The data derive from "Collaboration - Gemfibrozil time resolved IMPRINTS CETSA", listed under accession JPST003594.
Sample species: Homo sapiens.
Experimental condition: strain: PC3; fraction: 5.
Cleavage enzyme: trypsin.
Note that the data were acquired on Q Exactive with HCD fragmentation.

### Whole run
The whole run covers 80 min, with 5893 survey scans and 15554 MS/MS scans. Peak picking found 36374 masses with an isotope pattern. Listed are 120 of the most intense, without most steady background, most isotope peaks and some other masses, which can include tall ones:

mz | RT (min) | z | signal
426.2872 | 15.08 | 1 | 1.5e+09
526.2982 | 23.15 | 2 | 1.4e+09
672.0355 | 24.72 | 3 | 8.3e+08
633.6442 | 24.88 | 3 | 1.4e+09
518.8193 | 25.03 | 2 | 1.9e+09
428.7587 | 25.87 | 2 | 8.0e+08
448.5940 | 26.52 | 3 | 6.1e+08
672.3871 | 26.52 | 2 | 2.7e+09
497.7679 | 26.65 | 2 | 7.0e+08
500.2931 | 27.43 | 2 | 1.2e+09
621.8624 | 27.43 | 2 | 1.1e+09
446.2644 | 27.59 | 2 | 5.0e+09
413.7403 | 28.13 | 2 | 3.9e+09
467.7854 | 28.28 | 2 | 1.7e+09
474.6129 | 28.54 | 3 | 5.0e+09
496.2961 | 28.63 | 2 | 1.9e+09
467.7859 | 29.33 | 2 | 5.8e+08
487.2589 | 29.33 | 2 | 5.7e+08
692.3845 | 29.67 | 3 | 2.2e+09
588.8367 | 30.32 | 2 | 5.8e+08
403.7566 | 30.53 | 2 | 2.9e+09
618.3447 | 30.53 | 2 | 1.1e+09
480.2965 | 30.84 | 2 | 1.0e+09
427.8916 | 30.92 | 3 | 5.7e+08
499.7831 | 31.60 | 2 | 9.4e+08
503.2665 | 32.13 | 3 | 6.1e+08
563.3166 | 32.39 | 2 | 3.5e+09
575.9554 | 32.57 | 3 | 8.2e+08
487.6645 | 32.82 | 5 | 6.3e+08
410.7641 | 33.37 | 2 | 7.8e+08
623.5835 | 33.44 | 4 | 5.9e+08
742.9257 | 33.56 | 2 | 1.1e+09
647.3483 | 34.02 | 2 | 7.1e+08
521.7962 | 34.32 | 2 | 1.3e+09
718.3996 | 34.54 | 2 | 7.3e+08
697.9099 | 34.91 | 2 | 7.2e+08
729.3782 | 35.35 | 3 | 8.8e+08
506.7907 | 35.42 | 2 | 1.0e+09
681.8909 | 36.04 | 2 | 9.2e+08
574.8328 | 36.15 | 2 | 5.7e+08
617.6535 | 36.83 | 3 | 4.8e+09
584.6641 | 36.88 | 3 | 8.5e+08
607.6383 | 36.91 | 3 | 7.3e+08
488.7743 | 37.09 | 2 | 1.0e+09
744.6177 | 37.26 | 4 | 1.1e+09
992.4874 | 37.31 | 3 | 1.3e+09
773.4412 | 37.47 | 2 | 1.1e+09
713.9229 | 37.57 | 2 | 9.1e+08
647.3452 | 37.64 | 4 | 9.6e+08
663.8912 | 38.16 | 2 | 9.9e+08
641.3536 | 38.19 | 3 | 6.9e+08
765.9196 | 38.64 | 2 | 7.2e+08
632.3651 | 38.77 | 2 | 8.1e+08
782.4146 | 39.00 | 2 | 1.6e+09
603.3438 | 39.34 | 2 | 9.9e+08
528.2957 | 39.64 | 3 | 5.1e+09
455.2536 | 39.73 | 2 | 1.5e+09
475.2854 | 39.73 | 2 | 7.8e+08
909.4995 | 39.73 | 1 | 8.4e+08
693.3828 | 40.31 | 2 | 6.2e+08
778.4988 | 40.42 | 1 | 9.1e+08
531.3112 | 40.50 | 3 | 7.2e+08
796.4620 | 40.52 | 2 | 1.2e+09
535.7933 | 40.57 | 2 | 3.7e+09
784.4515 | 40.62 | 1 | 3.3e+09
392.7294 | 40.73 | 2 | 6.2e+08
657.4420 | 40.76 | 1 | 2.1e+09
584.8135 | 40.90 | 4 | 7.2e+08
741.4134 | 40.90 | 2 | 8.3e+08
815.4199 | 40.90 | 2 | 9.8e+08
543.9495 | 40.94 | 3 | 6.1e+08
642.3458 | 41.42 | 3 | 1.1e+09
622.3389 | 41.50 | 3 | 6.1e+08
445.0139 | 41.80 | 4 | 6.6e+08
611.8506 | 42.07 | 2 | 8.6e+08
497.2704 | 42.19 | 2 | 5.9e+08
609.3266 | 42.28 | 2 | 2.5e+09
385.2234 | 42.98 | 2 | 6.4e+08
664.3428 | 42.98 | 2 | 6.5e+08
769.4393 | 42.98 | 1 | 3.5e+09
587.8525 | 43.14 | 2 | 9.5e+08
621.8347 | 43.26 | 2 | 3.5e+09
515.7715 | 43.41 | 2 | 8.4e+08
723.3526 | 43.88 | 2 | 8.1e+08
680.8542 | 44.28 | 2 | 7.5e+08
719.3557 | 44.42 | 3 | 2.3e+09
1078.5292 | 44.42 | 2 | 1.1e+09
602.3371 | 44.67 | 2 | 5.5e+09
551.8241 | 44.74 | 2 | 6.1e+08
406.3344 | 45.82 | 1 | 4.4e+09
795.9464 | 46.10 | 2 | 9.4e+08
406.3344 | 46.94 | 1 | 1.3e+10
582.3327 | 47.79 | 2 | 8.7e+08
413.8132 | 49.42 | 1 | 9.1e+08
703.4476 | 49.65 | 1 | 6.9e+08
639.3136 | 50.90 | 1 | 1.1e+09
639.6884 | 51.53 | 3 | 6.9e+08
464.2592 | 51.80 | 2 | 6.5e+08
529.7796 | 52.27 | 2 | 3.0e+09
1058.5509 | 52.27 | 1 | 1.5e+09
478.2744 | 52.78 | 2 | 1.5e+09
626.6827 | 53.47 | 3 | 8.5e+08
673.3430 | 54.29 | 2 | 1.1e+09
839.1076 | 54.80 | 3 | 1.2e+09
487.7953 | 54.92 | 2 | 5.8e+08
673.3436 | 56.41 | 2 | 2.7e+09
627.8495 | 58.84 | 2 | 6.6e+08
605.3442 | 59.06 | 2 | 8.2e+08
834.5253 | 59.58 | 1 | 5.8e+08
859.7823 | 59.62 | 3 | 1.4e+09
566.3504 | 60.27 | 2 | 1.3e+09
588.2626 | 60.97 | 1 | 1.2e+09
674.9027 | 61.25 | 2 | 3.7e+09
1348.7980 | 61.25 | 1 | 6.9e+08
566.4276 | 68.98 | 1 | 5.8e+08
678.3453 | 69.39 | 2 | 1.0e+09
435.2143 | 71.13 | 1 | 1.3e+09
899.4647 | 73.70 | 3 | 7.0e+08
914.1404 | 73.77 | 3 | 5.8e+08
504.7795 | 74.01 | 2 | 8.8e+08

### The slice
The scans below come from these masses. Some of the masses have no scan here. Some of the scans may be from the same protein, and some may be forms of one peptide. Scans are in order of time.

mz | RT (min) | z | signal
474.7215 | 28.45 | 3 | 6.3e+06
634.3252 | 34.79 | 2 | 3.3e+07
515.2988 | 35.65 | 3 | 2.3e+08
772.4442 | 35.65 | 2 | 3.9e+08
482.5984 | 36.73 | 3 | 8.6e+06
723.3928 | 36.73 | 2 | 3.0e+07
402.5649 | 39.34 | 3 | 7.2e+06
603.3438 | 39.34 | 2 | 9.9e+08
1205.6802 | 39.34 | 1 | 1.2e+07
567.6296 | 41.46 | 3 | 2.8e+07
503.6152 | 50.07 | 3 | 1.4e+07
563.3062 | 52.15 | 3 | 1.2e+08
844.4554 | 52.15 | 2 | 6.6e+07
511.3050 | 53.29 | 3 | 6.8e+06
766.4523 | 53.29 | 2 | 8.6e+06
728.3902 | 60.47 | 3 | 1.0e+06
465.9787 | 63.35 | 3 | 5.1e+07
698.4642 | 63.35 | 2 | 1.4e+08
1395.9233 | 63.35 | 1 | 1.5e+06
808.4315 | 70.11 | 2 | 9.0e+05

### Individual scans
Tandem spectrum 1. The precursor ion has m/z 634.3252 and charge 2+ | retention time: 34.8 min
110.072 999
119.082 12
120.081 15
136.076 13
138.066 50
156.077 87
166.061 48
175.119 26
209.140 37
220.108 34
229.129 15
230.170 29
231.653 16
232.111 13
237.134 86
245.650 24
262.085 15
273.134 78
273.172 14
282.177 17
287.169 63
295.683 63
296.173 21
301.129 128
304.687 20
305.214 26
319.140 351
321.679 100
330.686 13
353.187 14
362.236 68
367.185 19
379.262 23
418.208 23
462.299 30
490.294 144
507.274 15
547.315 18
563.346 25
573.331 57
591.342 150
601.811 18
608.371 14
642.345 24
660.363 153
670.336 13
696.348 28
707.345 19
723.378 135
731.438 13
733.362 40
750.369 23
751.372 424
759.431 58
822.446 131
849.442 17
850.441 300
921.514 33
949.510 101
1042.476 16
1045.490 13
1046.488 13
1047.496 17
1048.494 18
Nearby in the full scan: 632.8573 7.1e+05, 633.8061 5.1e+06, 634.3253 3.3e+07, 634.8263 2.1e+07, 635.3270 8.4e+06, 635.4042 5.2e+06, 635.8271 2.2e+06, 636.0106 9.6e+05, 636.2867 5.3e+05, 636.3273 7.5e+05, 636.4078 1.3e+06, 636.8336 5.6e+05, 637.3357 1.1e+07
Hits:
  [TMTpro]-GQTC[Carbamidomethyl]VVHY (confident)
Protein: Peptidyl-prolyl cis-trans isomerase FKBP1A (FKBP1A, P62942) (or a close relative)
Matched peaks: imm(H) (110.07); imm(Y) (136.08); internal-VH-CO (209.14); internal-VH (237.13); internal-TC[Carbamidomethyl] (262.09); y2-H2O (301.13); cleaved tag (305.21); y2 (319.14); b1 (362.24); y3 (418.21); a2 (462.30); b2 (490.29); a3 (563.35); b3-H2O (573.33); b3 (591.34); a4 (723.38); b4-H2O (733.36); b4 (751.37); a5 (822.45); b5 (850.44); a6 (921.51); b6 (949.51)

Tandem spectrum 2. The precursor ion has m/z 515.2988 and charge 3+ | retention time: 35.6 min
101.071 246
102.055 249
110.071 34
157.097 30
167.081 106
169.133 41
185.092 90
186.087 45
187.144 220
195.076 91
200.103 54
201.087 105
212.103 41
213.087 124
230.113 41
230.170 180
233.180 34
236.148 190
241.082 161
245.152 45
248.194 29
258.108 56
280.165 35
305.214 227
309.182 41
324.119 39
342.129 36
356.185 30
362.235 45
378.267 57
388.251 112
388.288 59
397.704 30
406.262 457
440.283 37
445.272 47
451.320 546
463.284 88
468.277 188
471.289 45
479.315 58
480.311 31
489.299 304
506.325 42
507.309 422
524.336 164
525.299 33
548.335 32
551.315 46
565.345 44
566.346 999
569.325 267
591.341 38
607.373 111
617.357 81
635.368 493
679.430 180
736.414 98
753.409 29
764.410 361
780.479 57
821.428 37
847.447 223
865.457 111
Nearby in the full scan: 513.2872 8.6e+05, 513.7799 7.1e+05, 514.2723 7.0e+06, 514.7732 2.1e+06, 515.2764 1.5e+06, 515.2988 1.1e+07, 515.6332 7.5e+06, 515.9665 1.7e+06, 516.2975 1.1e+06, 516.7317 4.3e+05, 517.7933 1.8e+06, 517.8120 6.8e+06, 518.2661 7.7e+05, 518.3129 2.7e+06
Hits:
  [TMTpro]-TTQETIDK[TMTpro] (confident)
Protein: Adipogenesis regulatory factor (ADIRF, Q15847)
Matched peaks: imm(Q) (101.07); imm(E) (102.06); internal-TQ-H2O (212.10); internal-TQ (230.11); internal-QE (258.11); cleaved tag (305.21); a1 (378.27); b1 (406.26); y1 (451.32); a2 (479.32); b2-H2O (489.30); b2 (507.31); y2-H2O (548.34); y2 (566.35); a3 (607.37); b3-H2O (617.36); b3 (635.37); y3 (679.43); a4 (736.41); b4 (764.41); y4 (780.48); b5-H2O (847.45); b5 (865.46)

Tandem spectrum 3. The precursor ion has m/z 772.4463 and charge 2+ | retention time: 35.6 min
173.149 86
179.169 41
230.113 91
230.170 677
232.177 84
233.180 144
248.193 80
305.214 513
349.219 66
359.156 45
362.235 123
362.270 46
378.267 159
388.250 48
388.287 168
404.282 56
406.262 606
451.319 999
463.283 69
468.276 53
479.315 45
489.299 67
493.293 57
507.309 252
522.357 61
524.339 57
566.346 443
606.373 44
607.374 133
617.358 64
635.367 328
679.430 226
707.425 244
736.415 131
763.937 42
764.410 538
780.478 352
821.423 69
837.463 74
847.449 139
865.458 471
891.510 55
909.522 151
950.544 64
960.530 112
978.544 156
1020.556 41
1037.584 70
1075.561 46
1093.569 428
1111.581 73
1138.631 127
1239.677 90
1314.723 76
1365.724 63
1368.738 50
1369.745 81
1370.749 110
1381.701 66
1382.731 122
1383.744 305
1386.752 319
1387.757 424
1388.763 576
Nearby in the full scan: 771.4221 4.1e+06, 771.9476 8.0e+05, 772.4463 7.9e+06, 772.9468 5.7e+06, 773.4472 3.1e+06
The same neutral mass as scan 2, at another charge and at about the same time. Shared peaks include that scan's b2, b3, b4, b5, y1, y2, y3 and y4.
Hits:
  [TMTpro]-TTQETIDK[TMTpro] (confident)
Protein: Adipogenesis regulatory factor (ADIRF, Q15847)
Matched peaks: internal-TQ (230.11); cleaved tag (305.21); internal-TQE (359.16); a1 (378.27); b1 (406.26); y1 (451.32); a2 (479.32); b2-H2O (489.30); b2 (507.31); y2 (566.35); a3 (607.37); b3-H2O (617.36); b3 (635.37); y3 (679.43); a4 (736.42); precursor-NH3++ (763.94); b4 (764.41); y4 (780.48); a5 (837.46); b5-H2O (847.45); b5 (865.46); y5-H2O (891.51); y5 (909.52); a6 (950.54); b6-H2O (960.53); b6 (978.54); y6-NH3 (1020.56); y6 (1037.58); b7-H2O (1075.56); b7 (1093.57); y7 (1138.63)

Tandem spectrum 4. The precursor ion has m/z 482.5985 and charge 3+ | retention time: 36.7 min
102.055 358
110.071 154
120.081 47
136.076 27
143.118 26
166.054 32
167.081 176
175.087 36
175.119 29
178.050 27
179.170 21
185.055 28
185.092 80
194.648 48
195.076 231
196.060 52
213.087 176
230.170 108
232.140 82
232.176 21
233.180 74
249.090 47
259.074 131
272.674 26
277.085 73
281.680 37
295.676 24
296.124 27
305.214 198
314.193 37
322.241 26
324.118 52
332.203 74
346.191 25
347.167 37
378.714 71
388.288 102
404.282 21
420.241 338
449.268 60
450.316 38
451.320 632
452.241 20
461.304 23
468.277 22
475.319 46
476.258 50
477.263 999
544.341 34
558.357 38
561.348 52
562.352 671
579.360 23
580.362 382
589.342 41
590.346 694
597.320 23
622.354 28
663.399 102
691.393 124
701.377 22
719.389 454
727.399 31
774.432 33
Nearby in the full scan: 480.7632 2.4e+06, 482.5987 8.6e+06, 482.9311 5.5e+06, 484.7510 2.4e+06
Hits:
  [TMTpro]-DGLEM[Oxidation]EK[TMTpro] (confident)
Protein: Translationally-controlled tumor protein (TPT1, P13693)
Matched peaks: imm(E) (102.06); internal-EM[Oxidation]-CO (249.09); internal-EM[Oxidation]-H2O (259.07); internal-EM[Oxidation] (277.09); y2-H2O++ (281.68); cleaved tag (305.21); b1 (420.24); a2 (449.27); y1 (451.32); y5-H2O++ (476.26); b2 (477.26); a3 (562.35); y2 (580.36); b3 (590.35); y3-CH4SO (663.40); a4 (691.39); b4-H2O (701.38); b4 (719.39); y3 (727.40)

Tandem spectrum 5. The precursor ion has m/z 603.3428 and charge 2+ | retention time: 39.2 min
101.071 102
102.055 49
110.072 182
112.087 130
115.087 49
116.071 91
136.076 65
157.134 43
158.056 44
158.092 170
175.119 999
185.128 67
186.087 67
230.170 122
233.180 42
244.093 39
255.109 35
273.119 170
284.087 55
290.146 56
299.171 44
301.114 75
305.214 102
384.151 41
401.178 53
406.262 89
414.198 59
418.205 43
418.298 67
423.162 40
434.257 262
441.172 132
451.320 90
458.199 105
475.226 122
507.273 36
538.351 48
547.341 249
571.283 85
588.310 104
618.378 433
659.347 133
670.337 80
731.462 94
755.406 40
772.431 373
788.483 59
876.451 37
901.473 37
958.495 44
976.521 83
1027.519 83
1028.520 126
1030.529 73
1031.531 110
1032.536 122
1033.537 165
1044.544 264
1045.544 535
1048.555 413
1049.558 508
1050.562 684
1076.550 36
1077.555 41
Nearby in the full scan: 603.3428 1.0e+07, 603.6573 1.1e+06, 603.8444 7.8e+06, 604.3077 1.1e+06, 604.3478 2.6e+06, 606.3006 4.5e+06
Hits:
  [TMTpro]-ELALGQDR (confident)
Protein: D-dopachrome decarboxylase (DDT, P30046) (or a close relative)
Matched peaks: imm(Q) (101.07); imm(E) (102.06); imm(R-NH3) (112.09); internal-LA-CO (157.13); y1-NH3 (158.09); y1 (175.12); internal-LA (185.13); internal-GQ (186.09); internal-QD (244.09); y2-NH3 (273.12); y2 (290.15); internal-LGQ (299.17); internal-GQD (301.11); cleaved tag (305.21); y3-NH3 (401.18); a1 (406.26); internal-LGQD (414.20); y3 (418.21); b1 (434.26); y4-NH3 (458.20); y4 (475.23); b2 (547.34); y5-NH3 (571.28); y5 (588.31); b3 (618.38); y6 (659.35); b4 (731.46); y7-NH3 (755.41); y7 (772.43); b5 (788.48)

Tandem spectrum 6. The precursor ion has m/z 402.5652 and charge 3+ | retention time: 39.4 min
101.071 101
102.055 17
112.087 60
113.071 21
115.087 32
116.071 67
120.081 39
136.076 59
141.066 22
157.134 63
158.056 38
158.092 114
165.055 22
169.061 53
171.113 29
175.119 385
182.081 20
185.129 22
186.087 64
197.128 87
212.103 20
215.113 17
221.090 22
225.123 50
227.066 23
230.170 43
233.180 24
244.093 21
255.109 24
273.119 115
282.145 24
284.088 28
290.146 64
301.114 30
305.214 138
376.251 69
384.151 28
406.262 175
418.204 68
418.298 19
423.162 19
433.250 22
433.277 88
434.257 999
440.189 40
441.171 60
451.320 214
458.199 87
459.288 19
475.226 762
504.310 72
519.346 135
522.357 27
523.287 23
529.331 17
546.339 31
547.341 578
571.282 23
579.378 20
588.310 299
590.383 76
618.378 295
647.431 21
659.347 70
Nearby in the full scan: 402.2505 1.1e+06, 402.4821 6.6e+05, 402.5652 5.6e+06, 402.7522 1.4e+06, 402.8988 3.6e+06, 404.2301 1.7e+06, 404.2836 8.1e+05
The same neutral mass as scan 5, at another charge and at about the same time. Shared peaks include scan 5's b2, b3, y1, y2, y3, y4, y5 and y6.
Hits:
  [TMTpro]-ELALGQDR (confident)
Protein: D-dopachrome decarboxylase (DDT, P30046) (or a close relative)
Matched peaks: imm(Q) (101.07); imm(E) (102.06); imm(R-NH3) (112.09); internal-LA-CO (157.13); y1-NH3 (158.09); internal-LG (171.11); y1 (175.12); internal-LA (185.13); internal-GQ (186.09); internal-QD (244.09); y2-NH3 (273.12); y2 (290.15); internal-GQD (301.11); cleaved tag (305.21); a1 (406.26); y3 (418.20); b1 (434.26); y4-NH3 (458.20); y4 (475.23); a2 (519.35); b2-H2O (529.33); b2 (547.34); y5-NH3 (571.28); y5 (588.31); a3 (590.38); b3 (618.38); y6 (659.35)

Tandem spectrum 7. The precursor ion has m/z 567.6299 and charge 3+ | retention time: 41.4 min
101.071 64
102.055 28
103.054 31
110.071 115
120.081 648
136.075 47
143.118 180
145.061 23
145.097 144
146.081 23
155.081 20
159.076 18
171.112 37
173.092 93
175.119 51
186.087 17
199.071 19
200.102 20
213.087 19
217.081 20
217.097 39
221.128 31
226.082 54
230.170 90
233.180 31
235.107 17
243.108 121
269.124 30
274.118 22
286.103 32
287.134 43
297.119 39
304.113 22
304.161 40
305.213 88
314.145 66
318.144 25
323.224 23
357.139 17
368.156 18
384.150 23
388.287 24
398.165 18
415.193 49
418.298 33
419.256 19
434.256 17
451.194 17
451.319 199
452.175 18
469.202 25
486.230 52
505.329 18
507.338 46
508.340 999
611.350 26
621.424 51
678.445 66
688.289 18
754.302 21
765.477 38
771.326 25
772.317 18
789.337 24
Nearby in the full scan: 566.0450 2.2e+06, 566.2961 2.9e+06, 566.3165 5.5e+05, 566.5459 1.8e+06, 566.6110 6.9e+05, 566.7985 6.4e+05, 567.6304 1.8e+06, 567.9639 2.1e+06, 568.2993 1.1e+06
Hits:
  TANQASDTFSGIGK[TMTpro] (confident)
Protein: Adipogenesis regulatory factor (ADIRF, Q15847)
Matched peaks: imm(Q) (101.07); imm(F) (120.08); internal-GI-CO (143.12); internal-SG (145.06); a2 (145.10); b2-H2O (155.08); internal-AS (159.08); internal-GI (171.11); b2 (173.09); internal-AN (186.09); internal-DT-H2O (199.07); internal-QA (200.10); internal-DT (217.08); internal-FS-H2O (217.10); internal-FS (235.11); internal-NQ (243.11); b3-H2O (269.12); internal-SDT-H2O (286.10); b3 (287.13); internal-SDT (304.11); cleaved tag (305.21); internal-ANQ (314.15); b4-NH3 (398.17); b4 (415.19); y1 (451.32); b5-NH3 (469.20); b5 (486.23); y2 (508.34); y3 (621.42); y4 (678.45); b7 (688.29); y5 (765.48); b8-H2O (771.33); b8 (789.34)

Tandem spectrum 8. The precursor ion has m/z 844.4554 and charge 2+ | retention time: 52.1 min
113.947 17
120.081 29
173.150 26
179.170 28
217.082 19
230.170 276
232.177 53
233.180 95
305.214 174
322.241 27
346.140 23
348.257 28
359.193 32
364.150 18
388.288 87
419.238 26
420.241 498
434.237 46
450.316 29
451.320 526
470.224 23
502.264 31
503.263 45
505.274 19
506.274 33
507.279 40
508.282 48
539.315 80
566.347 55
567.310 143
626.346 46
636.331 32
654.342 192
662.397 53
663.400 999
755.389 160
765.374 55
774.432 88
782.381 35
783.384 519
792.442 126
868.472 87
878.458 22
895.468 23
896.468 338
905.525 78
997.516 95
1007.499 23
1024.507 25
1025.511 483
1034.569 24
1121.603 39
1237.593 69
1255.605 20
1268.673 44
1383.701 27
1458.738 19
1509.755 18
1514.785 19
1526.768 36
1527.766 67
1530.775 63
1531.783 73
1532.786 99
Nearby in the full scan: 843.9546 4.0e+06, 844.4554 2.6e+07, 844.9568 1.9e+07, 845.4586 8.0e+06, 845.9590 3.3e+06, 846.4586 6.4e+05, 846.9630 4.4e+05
Hits:
  [TMTpro]-DFSELEPDK[TMTpro] (confident)
Protein: Glycogen phosphorylase, liver form (PYGL, P06737)
Matched peaks: imm(F) (120.08); internal-SE (217.08); cleaved tag (305.21); internal-FSE-H2O (346.14); internal-FSE (364.15); b1 (420.24); y1 (451.32); a2 (539.32); y2 (566.35); b2 (567.31); a3 (626.35); b3-H2O (636.33); b3 (654.34); y3 (663.40); a4 (755.39); b4-H2O (765.37); y4-H2O (774.43); b4 (783.38); y4 (792.44); a5 (868.47); b5-H2O (878.46); b5 (896.47); y5 (905.53); a6 (997.52); b6-H2O (1007.50); b6 (1025.51); y6 (1034.57); y7 (1121.60); b8 (1237.59); y8 (1268.67)

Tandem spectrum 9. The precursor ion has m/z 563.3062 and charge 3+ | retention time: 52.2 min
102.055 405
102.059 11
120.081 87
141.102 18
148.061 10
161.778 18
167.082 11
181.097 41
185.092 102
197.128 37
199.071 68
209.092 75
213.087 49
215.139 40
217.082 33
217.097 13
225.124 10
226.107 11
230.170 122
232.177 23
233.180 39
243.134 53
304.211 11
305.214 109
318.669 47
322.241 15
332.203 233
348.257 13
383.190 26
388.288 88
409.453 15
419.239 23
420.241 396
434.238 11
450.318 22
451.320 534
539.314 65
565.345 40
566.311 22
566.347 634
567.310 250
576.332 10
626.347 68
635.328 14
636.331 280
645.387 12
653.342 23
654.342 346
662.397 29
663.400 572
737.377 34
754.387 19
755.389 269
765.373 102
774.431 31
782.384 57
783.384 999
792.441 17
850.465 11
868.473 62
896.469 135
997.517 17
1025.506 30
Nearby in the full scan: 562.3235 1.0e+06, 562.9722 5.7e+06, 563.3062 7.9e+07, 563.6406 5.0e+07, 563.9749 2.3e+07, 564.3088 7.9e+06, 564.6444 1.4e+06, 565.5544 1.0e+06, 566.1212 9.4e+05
Same neutral mass as scan 8, in a different charge state and at about the same time. Shared peaks include that scan's b3, b4, b5, b6, y1, y2, y3 and y4.
Hits:
  [TMTpro]-DFSELEPDK[TMTpro] (confident)
Protein: Glycogen phosphorylase, liver form (PYGL, P06737)
Matched peaks: imm(E) (102.06); imm(F) (120.08); internal-PD-CO (185.09); internal-SE-H2O (199.07); internal-PD (213.09); internal-EL-CO (215.14); internal-SE (217.08); internal-EL-H2O (225.12); internal-EL (243.13); cleaved tag (305.21); y3++ (332.20); b1 (420.24); y1 (451.32); a2 (539.31); y2 (566.35); b2 (567.31); a3 (626.35); b3-H2O (636.33); y3-H2O (645.39); b3 (654.34); y3 (663.40); a4 (755.39); b4-H2O (765.37); y4-H2O (774.43); b4 (783.38); y4 (792.44); a5 (868.47); b5 (896.47); a6 (997.52); b6 (1025.51)

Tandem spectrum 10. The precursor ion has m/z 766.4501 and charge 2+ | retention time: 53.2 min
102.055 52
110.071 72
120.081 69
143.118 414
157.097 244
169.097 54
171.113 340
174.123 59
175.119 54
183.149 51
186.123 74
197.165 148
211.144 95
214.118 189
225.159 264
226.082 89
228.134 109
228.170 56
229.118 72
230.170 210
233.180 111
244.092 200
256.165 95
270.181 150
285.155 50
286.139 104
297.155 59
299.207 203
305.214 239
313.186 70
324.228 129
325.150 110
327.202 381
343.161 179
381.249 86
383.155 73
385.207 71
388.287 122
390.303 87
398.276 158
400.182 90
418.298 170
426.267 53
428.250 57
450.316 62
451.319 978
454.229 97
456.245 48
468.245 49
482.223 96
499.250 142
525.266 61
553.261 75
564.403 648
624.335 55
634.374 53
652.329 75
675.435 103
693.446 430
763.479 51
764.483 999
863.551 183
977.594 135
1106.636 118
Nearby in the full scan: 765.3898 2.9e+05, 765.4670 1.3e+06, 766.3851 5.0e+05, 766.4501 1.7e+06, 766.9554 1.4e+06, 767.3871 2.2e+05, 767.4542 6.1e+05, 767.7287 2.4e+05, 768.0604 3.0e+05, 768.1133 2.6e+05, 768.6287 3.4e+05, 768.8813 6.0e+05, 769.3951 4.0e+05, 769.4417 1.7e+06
Hits:
  GIVGVENVAELK[TMTpro] (fairly confident)
Protein: Glycogen phosphorylase, liver form (PYGL, P06737)
Matched peaks: imm(E) (102.06); a2 (143.12); internal-VG (157.10); b2 (171.11); internal-NV-CO (186.12); internal-NV (214.12); internal-EN-H2O (226.08); internal-VE (229.12); internal-EN (244.09); internal-VGV (256.17); b3 (270.18); internal-NVA (285.16); internal-GVE (286.14); a4 (299.21); cleaved tag (305.21); internal-VEN-H2O (325.15); b4 (327.20); internal-VEN (343.16); internal-VGVE (385.21); a5 (398.28); internal-GVEN (400.18); b5 (426.27); y1 (451.32); y2 (564.40); b7-NH3 (652.33); y3-H2O (675.44); y3 (693.45); y4 (764.48); y5 (863.55); y6 (977.59); y7 (1106.64)

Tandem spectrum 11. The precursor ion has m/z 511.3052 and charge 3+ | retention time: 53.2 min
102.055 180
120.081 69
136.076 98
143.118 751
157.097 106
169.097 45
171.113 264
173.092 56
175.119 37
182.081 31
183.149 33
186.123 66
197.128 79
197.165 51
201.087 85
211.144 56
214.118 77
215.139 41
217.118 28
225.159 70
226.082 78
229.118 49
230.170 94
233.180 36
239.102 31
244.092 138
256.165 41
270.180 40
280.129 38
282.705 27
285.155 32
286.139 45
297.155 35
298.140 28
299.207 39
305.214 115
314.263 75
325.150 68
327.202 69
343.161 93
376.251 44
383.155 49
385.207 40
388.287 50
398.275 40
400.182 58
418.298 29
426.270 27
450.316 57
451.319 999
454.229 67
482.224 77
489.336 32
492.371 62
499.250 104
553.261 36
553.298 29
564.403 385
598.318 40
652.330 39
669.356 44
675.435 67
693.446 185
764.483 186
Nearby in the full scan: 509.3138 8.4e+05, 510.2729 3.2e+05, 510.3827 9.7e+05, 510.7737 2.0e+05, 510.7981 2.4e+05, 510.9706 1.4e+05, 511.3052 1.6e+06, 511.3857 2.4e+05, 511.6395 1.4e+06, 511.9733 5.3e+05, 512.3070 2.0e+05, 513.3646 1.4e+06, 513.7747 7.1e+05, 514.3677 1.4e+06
The same neutral mass as scan 10, in a different charge state and at about the same time. Recurring here: scan 10's b2, b3, b4, b5, y1, y2, y3 and y4.
Hits:
  GIVGVENVAELK[TMTpro] (confident)
Protein: Glycogen phosphorylase, liver form (PYGL, P06737)
Matched peaks: imm(E) (102.06); a2 (143.12); internal-VG (157.10); b2 (171.11); internal-AE-CO (173.09); internal-NV-CO (186.12); internal-AE (201.09); internal-NV (214.12); internal-EN-H2O (226.08); internal-VE (229.12); internal-EN (244.09); internal-VGV (256.17); b3 (270.18); y2++ (282.71); internal-NVA (285.16); internal-GVE (286.14); a4 (299.21); cleaved tag (305.21); internal-VEN-H2O (325.15); b4 (327.20); internal-VEN (343.16); internal-VGVE (385.21); a5 (398.28); internal-GVEN (400.18); b5 (426.27); y1 (451.32); y2 (564.40); b7-NH3 (652.33); b7 (669.36); y3-H2O (675.44); y3 (693.45); y4 (764.48)

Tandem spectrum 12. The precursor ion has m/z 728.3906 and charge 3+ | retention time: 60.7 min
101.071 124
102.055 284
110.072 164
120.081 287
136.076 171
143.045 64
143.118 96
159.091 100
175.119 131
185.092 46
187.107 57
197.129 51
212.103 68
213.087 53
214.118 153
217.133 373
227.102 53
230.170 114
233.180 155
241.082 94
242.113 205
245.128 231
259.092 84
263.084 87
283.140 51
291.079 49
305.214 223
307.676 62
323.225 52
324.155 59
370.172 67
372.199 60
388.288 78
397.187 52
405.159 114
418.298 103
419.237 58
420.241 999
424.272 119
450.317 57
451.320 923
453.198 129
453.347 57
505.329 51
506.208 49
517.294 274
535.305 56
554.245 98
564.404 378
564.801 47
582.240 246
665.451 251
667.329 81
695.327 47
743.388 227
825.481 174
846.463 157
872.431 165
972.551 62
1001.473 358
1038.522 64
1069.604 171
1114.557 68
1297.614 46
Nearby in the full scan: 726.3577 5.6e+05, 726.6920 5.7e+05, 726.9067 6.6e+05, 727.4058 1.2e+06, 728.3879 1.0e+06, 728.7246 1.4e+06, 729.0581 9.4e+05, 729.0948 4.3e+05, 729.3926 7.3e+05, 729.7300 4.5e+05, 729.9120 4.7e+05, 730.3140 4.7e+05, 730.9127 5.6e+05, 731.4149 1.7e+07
Hits:
  [TMTpro]-DPPEEEIPFC[Carbamidomethyl]TLK[TMTpro] (confident)
Protein: Ubiquitin-like modifier-activating enzyme 6 (UBA6, A0AVT1)
Matched peaks: imm(E) (102.06); imm(F) (120.08); internal-PF-CO (217.13); internal-PE (227.10); internal-EE-H2O (241.08); internal-PF (245.13); internal-EE (259.09); cleaved tag (305.21); internal-PPE (324.16); internal-PFC[Carbamidomethyl] (405.16); b1 (420.24); y1 (451.32); internal-PPEE (453.20); internal-PFC[Carbamidomethyl]T (506.21); b2 (517.29); y6++ (535.31); y2 (564.40); internal-PPEEE (582.24); y3 (665.45); internal-PPEEEI (695.33); b4 (743.39); y4 (825.48); b5 (872.43); y5 (972.55); b6 (1001.47); y6 (1069.60); b7 (1114.56)

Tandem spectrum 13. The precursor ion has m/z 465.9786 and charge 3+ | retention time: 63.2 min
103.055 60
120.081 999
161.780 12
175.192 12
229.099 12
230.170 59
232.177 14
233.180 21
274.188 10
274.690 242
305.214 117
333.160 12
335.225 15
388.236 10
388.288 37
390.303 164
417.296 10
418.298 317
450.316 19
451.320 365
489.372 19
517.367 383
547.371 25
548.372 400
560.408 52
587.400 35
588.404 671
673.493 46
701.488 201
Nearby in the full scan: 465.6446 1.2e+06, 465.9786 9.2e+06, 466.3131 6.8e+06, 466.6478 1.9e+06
Hits:
  [TMTpro]-IVALFPK[TMTpro] (confident)
Protein: Glycogen phosphorylase, liver form (PYGL, P06737)
Matched peaks: imm(F) (120.08); y2++ (274.69); cleaved tag (305.21); a1 (390.30); b1 (418.30); y1 (451.32); a2 (489.37); b2 (517.37); y2 (548.37); a3 (560.41); b3 (588.40); a4 (673.49); b4 (701.49)

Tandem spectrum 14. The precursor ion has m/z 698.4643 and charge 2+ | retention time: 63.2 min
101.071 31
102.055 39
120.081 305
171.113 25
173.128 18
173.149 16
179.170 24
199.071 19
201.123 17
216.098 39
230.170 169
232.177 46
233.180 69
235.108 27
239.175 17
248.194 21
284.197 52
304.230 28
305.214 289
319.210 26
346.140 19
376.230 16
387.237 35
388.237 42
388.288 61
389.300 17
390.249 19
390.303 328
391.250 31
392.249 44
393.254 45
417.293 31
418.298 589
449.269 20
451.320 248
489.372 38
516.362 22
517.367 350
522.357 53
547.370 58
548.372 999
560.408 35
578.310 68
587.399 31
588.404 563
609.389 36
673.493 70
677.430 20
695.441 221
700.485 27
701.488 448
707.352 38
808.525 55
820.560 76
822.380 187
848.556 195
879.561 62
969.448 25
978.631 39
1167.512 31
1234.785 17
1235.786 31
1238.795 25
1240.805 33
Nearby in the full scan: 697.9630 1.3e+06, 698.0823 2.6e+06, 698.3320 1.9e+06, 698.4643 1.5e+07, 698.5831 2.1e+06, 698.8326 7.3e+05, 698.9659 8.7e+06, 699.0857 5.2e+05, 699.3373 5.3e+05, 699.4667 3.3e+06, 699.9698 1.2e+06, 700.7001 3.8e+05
Same neutral mass as scan 13, at another charge and at about the same time. Recurring here: that scan's b1, b2, b3, b4, y1 and y2.
Hits:
  [TMTpro]-IVALFPK[TMTpro] (confident)
Protein: Glycogen phosphorylase, liver form (PYGL, P06737)
Matched peaks: imm(F) (120.08); internal-VA (171.11); internal-VAL (284.20); cleaved tag (305.21); a1 (390.30); b1 (418.30); y1 (451.32); a2 (489.37); b2 (517.37); y2 (548.37); a3 (560.41); b3 (588.40); a4 (673.49); y3-H2O (677.43); y3 (695.44); b4 (701.49); y4 (808.53); a5 (820.56); b5 (848.56); y5 (879.56); y6 (978.63)

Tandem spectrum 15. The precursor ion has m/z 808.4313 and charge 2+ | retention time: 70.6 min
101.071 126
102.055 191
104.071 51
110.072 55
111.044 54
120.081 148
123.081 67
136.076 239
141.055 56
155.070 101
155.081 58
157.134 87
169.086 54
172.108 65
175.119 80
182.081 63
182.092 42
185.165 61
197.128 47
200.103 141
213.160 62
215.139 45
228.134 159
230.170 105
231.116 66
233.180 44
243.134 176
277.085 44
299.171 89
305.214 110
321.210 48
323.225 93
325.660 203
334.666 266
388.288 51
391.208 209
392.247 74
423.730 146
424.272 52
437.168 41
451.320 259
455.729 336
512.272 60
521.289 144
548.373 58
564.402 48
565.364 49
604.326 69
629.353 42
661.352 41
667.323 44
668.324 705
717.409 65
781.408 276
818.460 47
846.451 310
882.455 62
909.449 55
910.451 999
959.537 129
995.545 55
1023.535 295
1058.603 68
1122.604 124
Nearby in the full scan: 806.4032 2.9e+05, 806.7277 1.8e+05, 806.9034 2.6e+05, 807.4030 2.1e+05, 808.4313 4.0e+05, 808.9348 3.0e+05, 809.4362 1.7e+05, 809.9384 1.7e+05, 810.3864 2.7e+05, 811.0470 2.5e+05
Hits:
  [TMTpro]-SEM[Oxidation]LEIVQAIY (confident)
Protein: Hippocalcin-like protein 1 (HPCAL1, P37235)
Matched peaks: imm(Q) (101.07); imm(E) (102.06); imm(Y) (136.08); y1 (182.08); internal-VQA (299.17); cleaved tag (305.21); b1 (392.25); b2 (521.29); b3-CH4SO (604.33); b3 (668.32); b4-CH4SO (717.41); b4 (781.41); b5-CH4SO (846.45); a5 (882.46); b5 (910.45); b6-CH4SO (959.54); a6 (995.55); b6 (1023.54); b7-CH4SO (1058.60); b7 (1122.60)

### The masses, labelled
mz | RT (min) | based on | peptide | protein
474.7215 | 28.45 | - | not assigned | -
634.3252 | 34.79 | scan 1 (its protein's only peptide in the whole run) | [TMTpro]-GQTC[Carbamidomethyl]VVHY | FKBP1A (or a close relative) (rests on one peptide)
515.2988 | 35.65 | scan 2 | [TMTpro]-TTQETIDK[TMTpro] | ADIRF
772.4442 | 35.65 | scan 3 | [TMTpro]-TTQETIDK[TMTpro] | ADIRF
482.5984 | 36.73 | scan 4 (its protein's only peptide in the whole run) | [TMTpro]-DGLEM[Oxidation]EK[TMTpro] | TPT1 (rests on one peptide)
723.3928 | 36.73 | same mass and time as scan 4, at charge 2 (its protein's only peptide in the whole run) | [TMTpro]-DGLEM[Oxidation]EK[TMTpro] | TPT1 (rests on one peptide)
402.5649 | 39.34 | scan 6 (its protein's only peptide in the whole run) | [TMTpro]-ELALGQDR | DDT (or a close relative) (rests on one peptide)
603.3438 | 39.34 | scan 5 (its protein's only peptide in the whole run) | [TMTpro]-ELALGQDR | DDT (or a close relative) (rests on one peptide)
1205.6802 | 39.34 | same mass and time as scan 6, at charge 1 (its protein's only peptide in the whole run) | [TMTpro]-ELALGQDR | DDT (or a close relative) (rests on one peptide)
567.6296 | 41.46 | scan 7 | TANQASDTFSGIGK[TMTpro] | ADIRF
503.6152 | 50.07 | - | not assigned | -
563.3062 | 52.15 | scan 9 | [TMTpro]-DFSELEPDK[TMTpro] | PYGL
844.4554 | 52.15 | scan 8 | [TMTpro]-DFSELEPDK[TMTpro] | PYGL
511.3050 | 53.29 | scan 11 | GIVGVENVAELK[TMTpro] | PYGL
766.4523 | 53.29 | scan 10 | GIVGVENVAELK[TMTpro] | PYGL
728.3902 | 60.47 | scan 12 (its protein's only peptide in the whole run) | [TMTpro]-DPPEEEIPFC[Carbamidomethyl]TLK[TMTpro] | UBA6 (rests on one peptide)
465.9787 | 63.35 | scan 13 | [TMTpro]-IVALFPK[TMTpro] | PYGL
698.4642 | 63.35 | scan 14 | [TMTpro]-IVALFPK[TMTpro] | PYGL
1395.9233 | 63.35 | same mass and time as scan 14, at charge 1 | [TMTpro]-IVALFPK[TMTpro] | PYGL
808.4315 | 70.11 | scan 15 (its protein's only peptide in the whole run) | [TMTpro]-SEM[Oxidation]LEIVQAIY | HPCAL1 (rests on one peptide)

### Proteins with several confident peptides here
- Scans 2, 3 and 7: 2 peptides of Adipogenesis regulatory factor (ADIRF, Q15847). These scans cover residues 49-70 of its 76 residues.
- Scans 8, 9, 10, 11, 13 and 14: 3 peptides of Glycogen phosphorylase, liver form (PYGL, P06737). These scans cover residues 18-29, 415-421 and 471-479 of its 847 residues.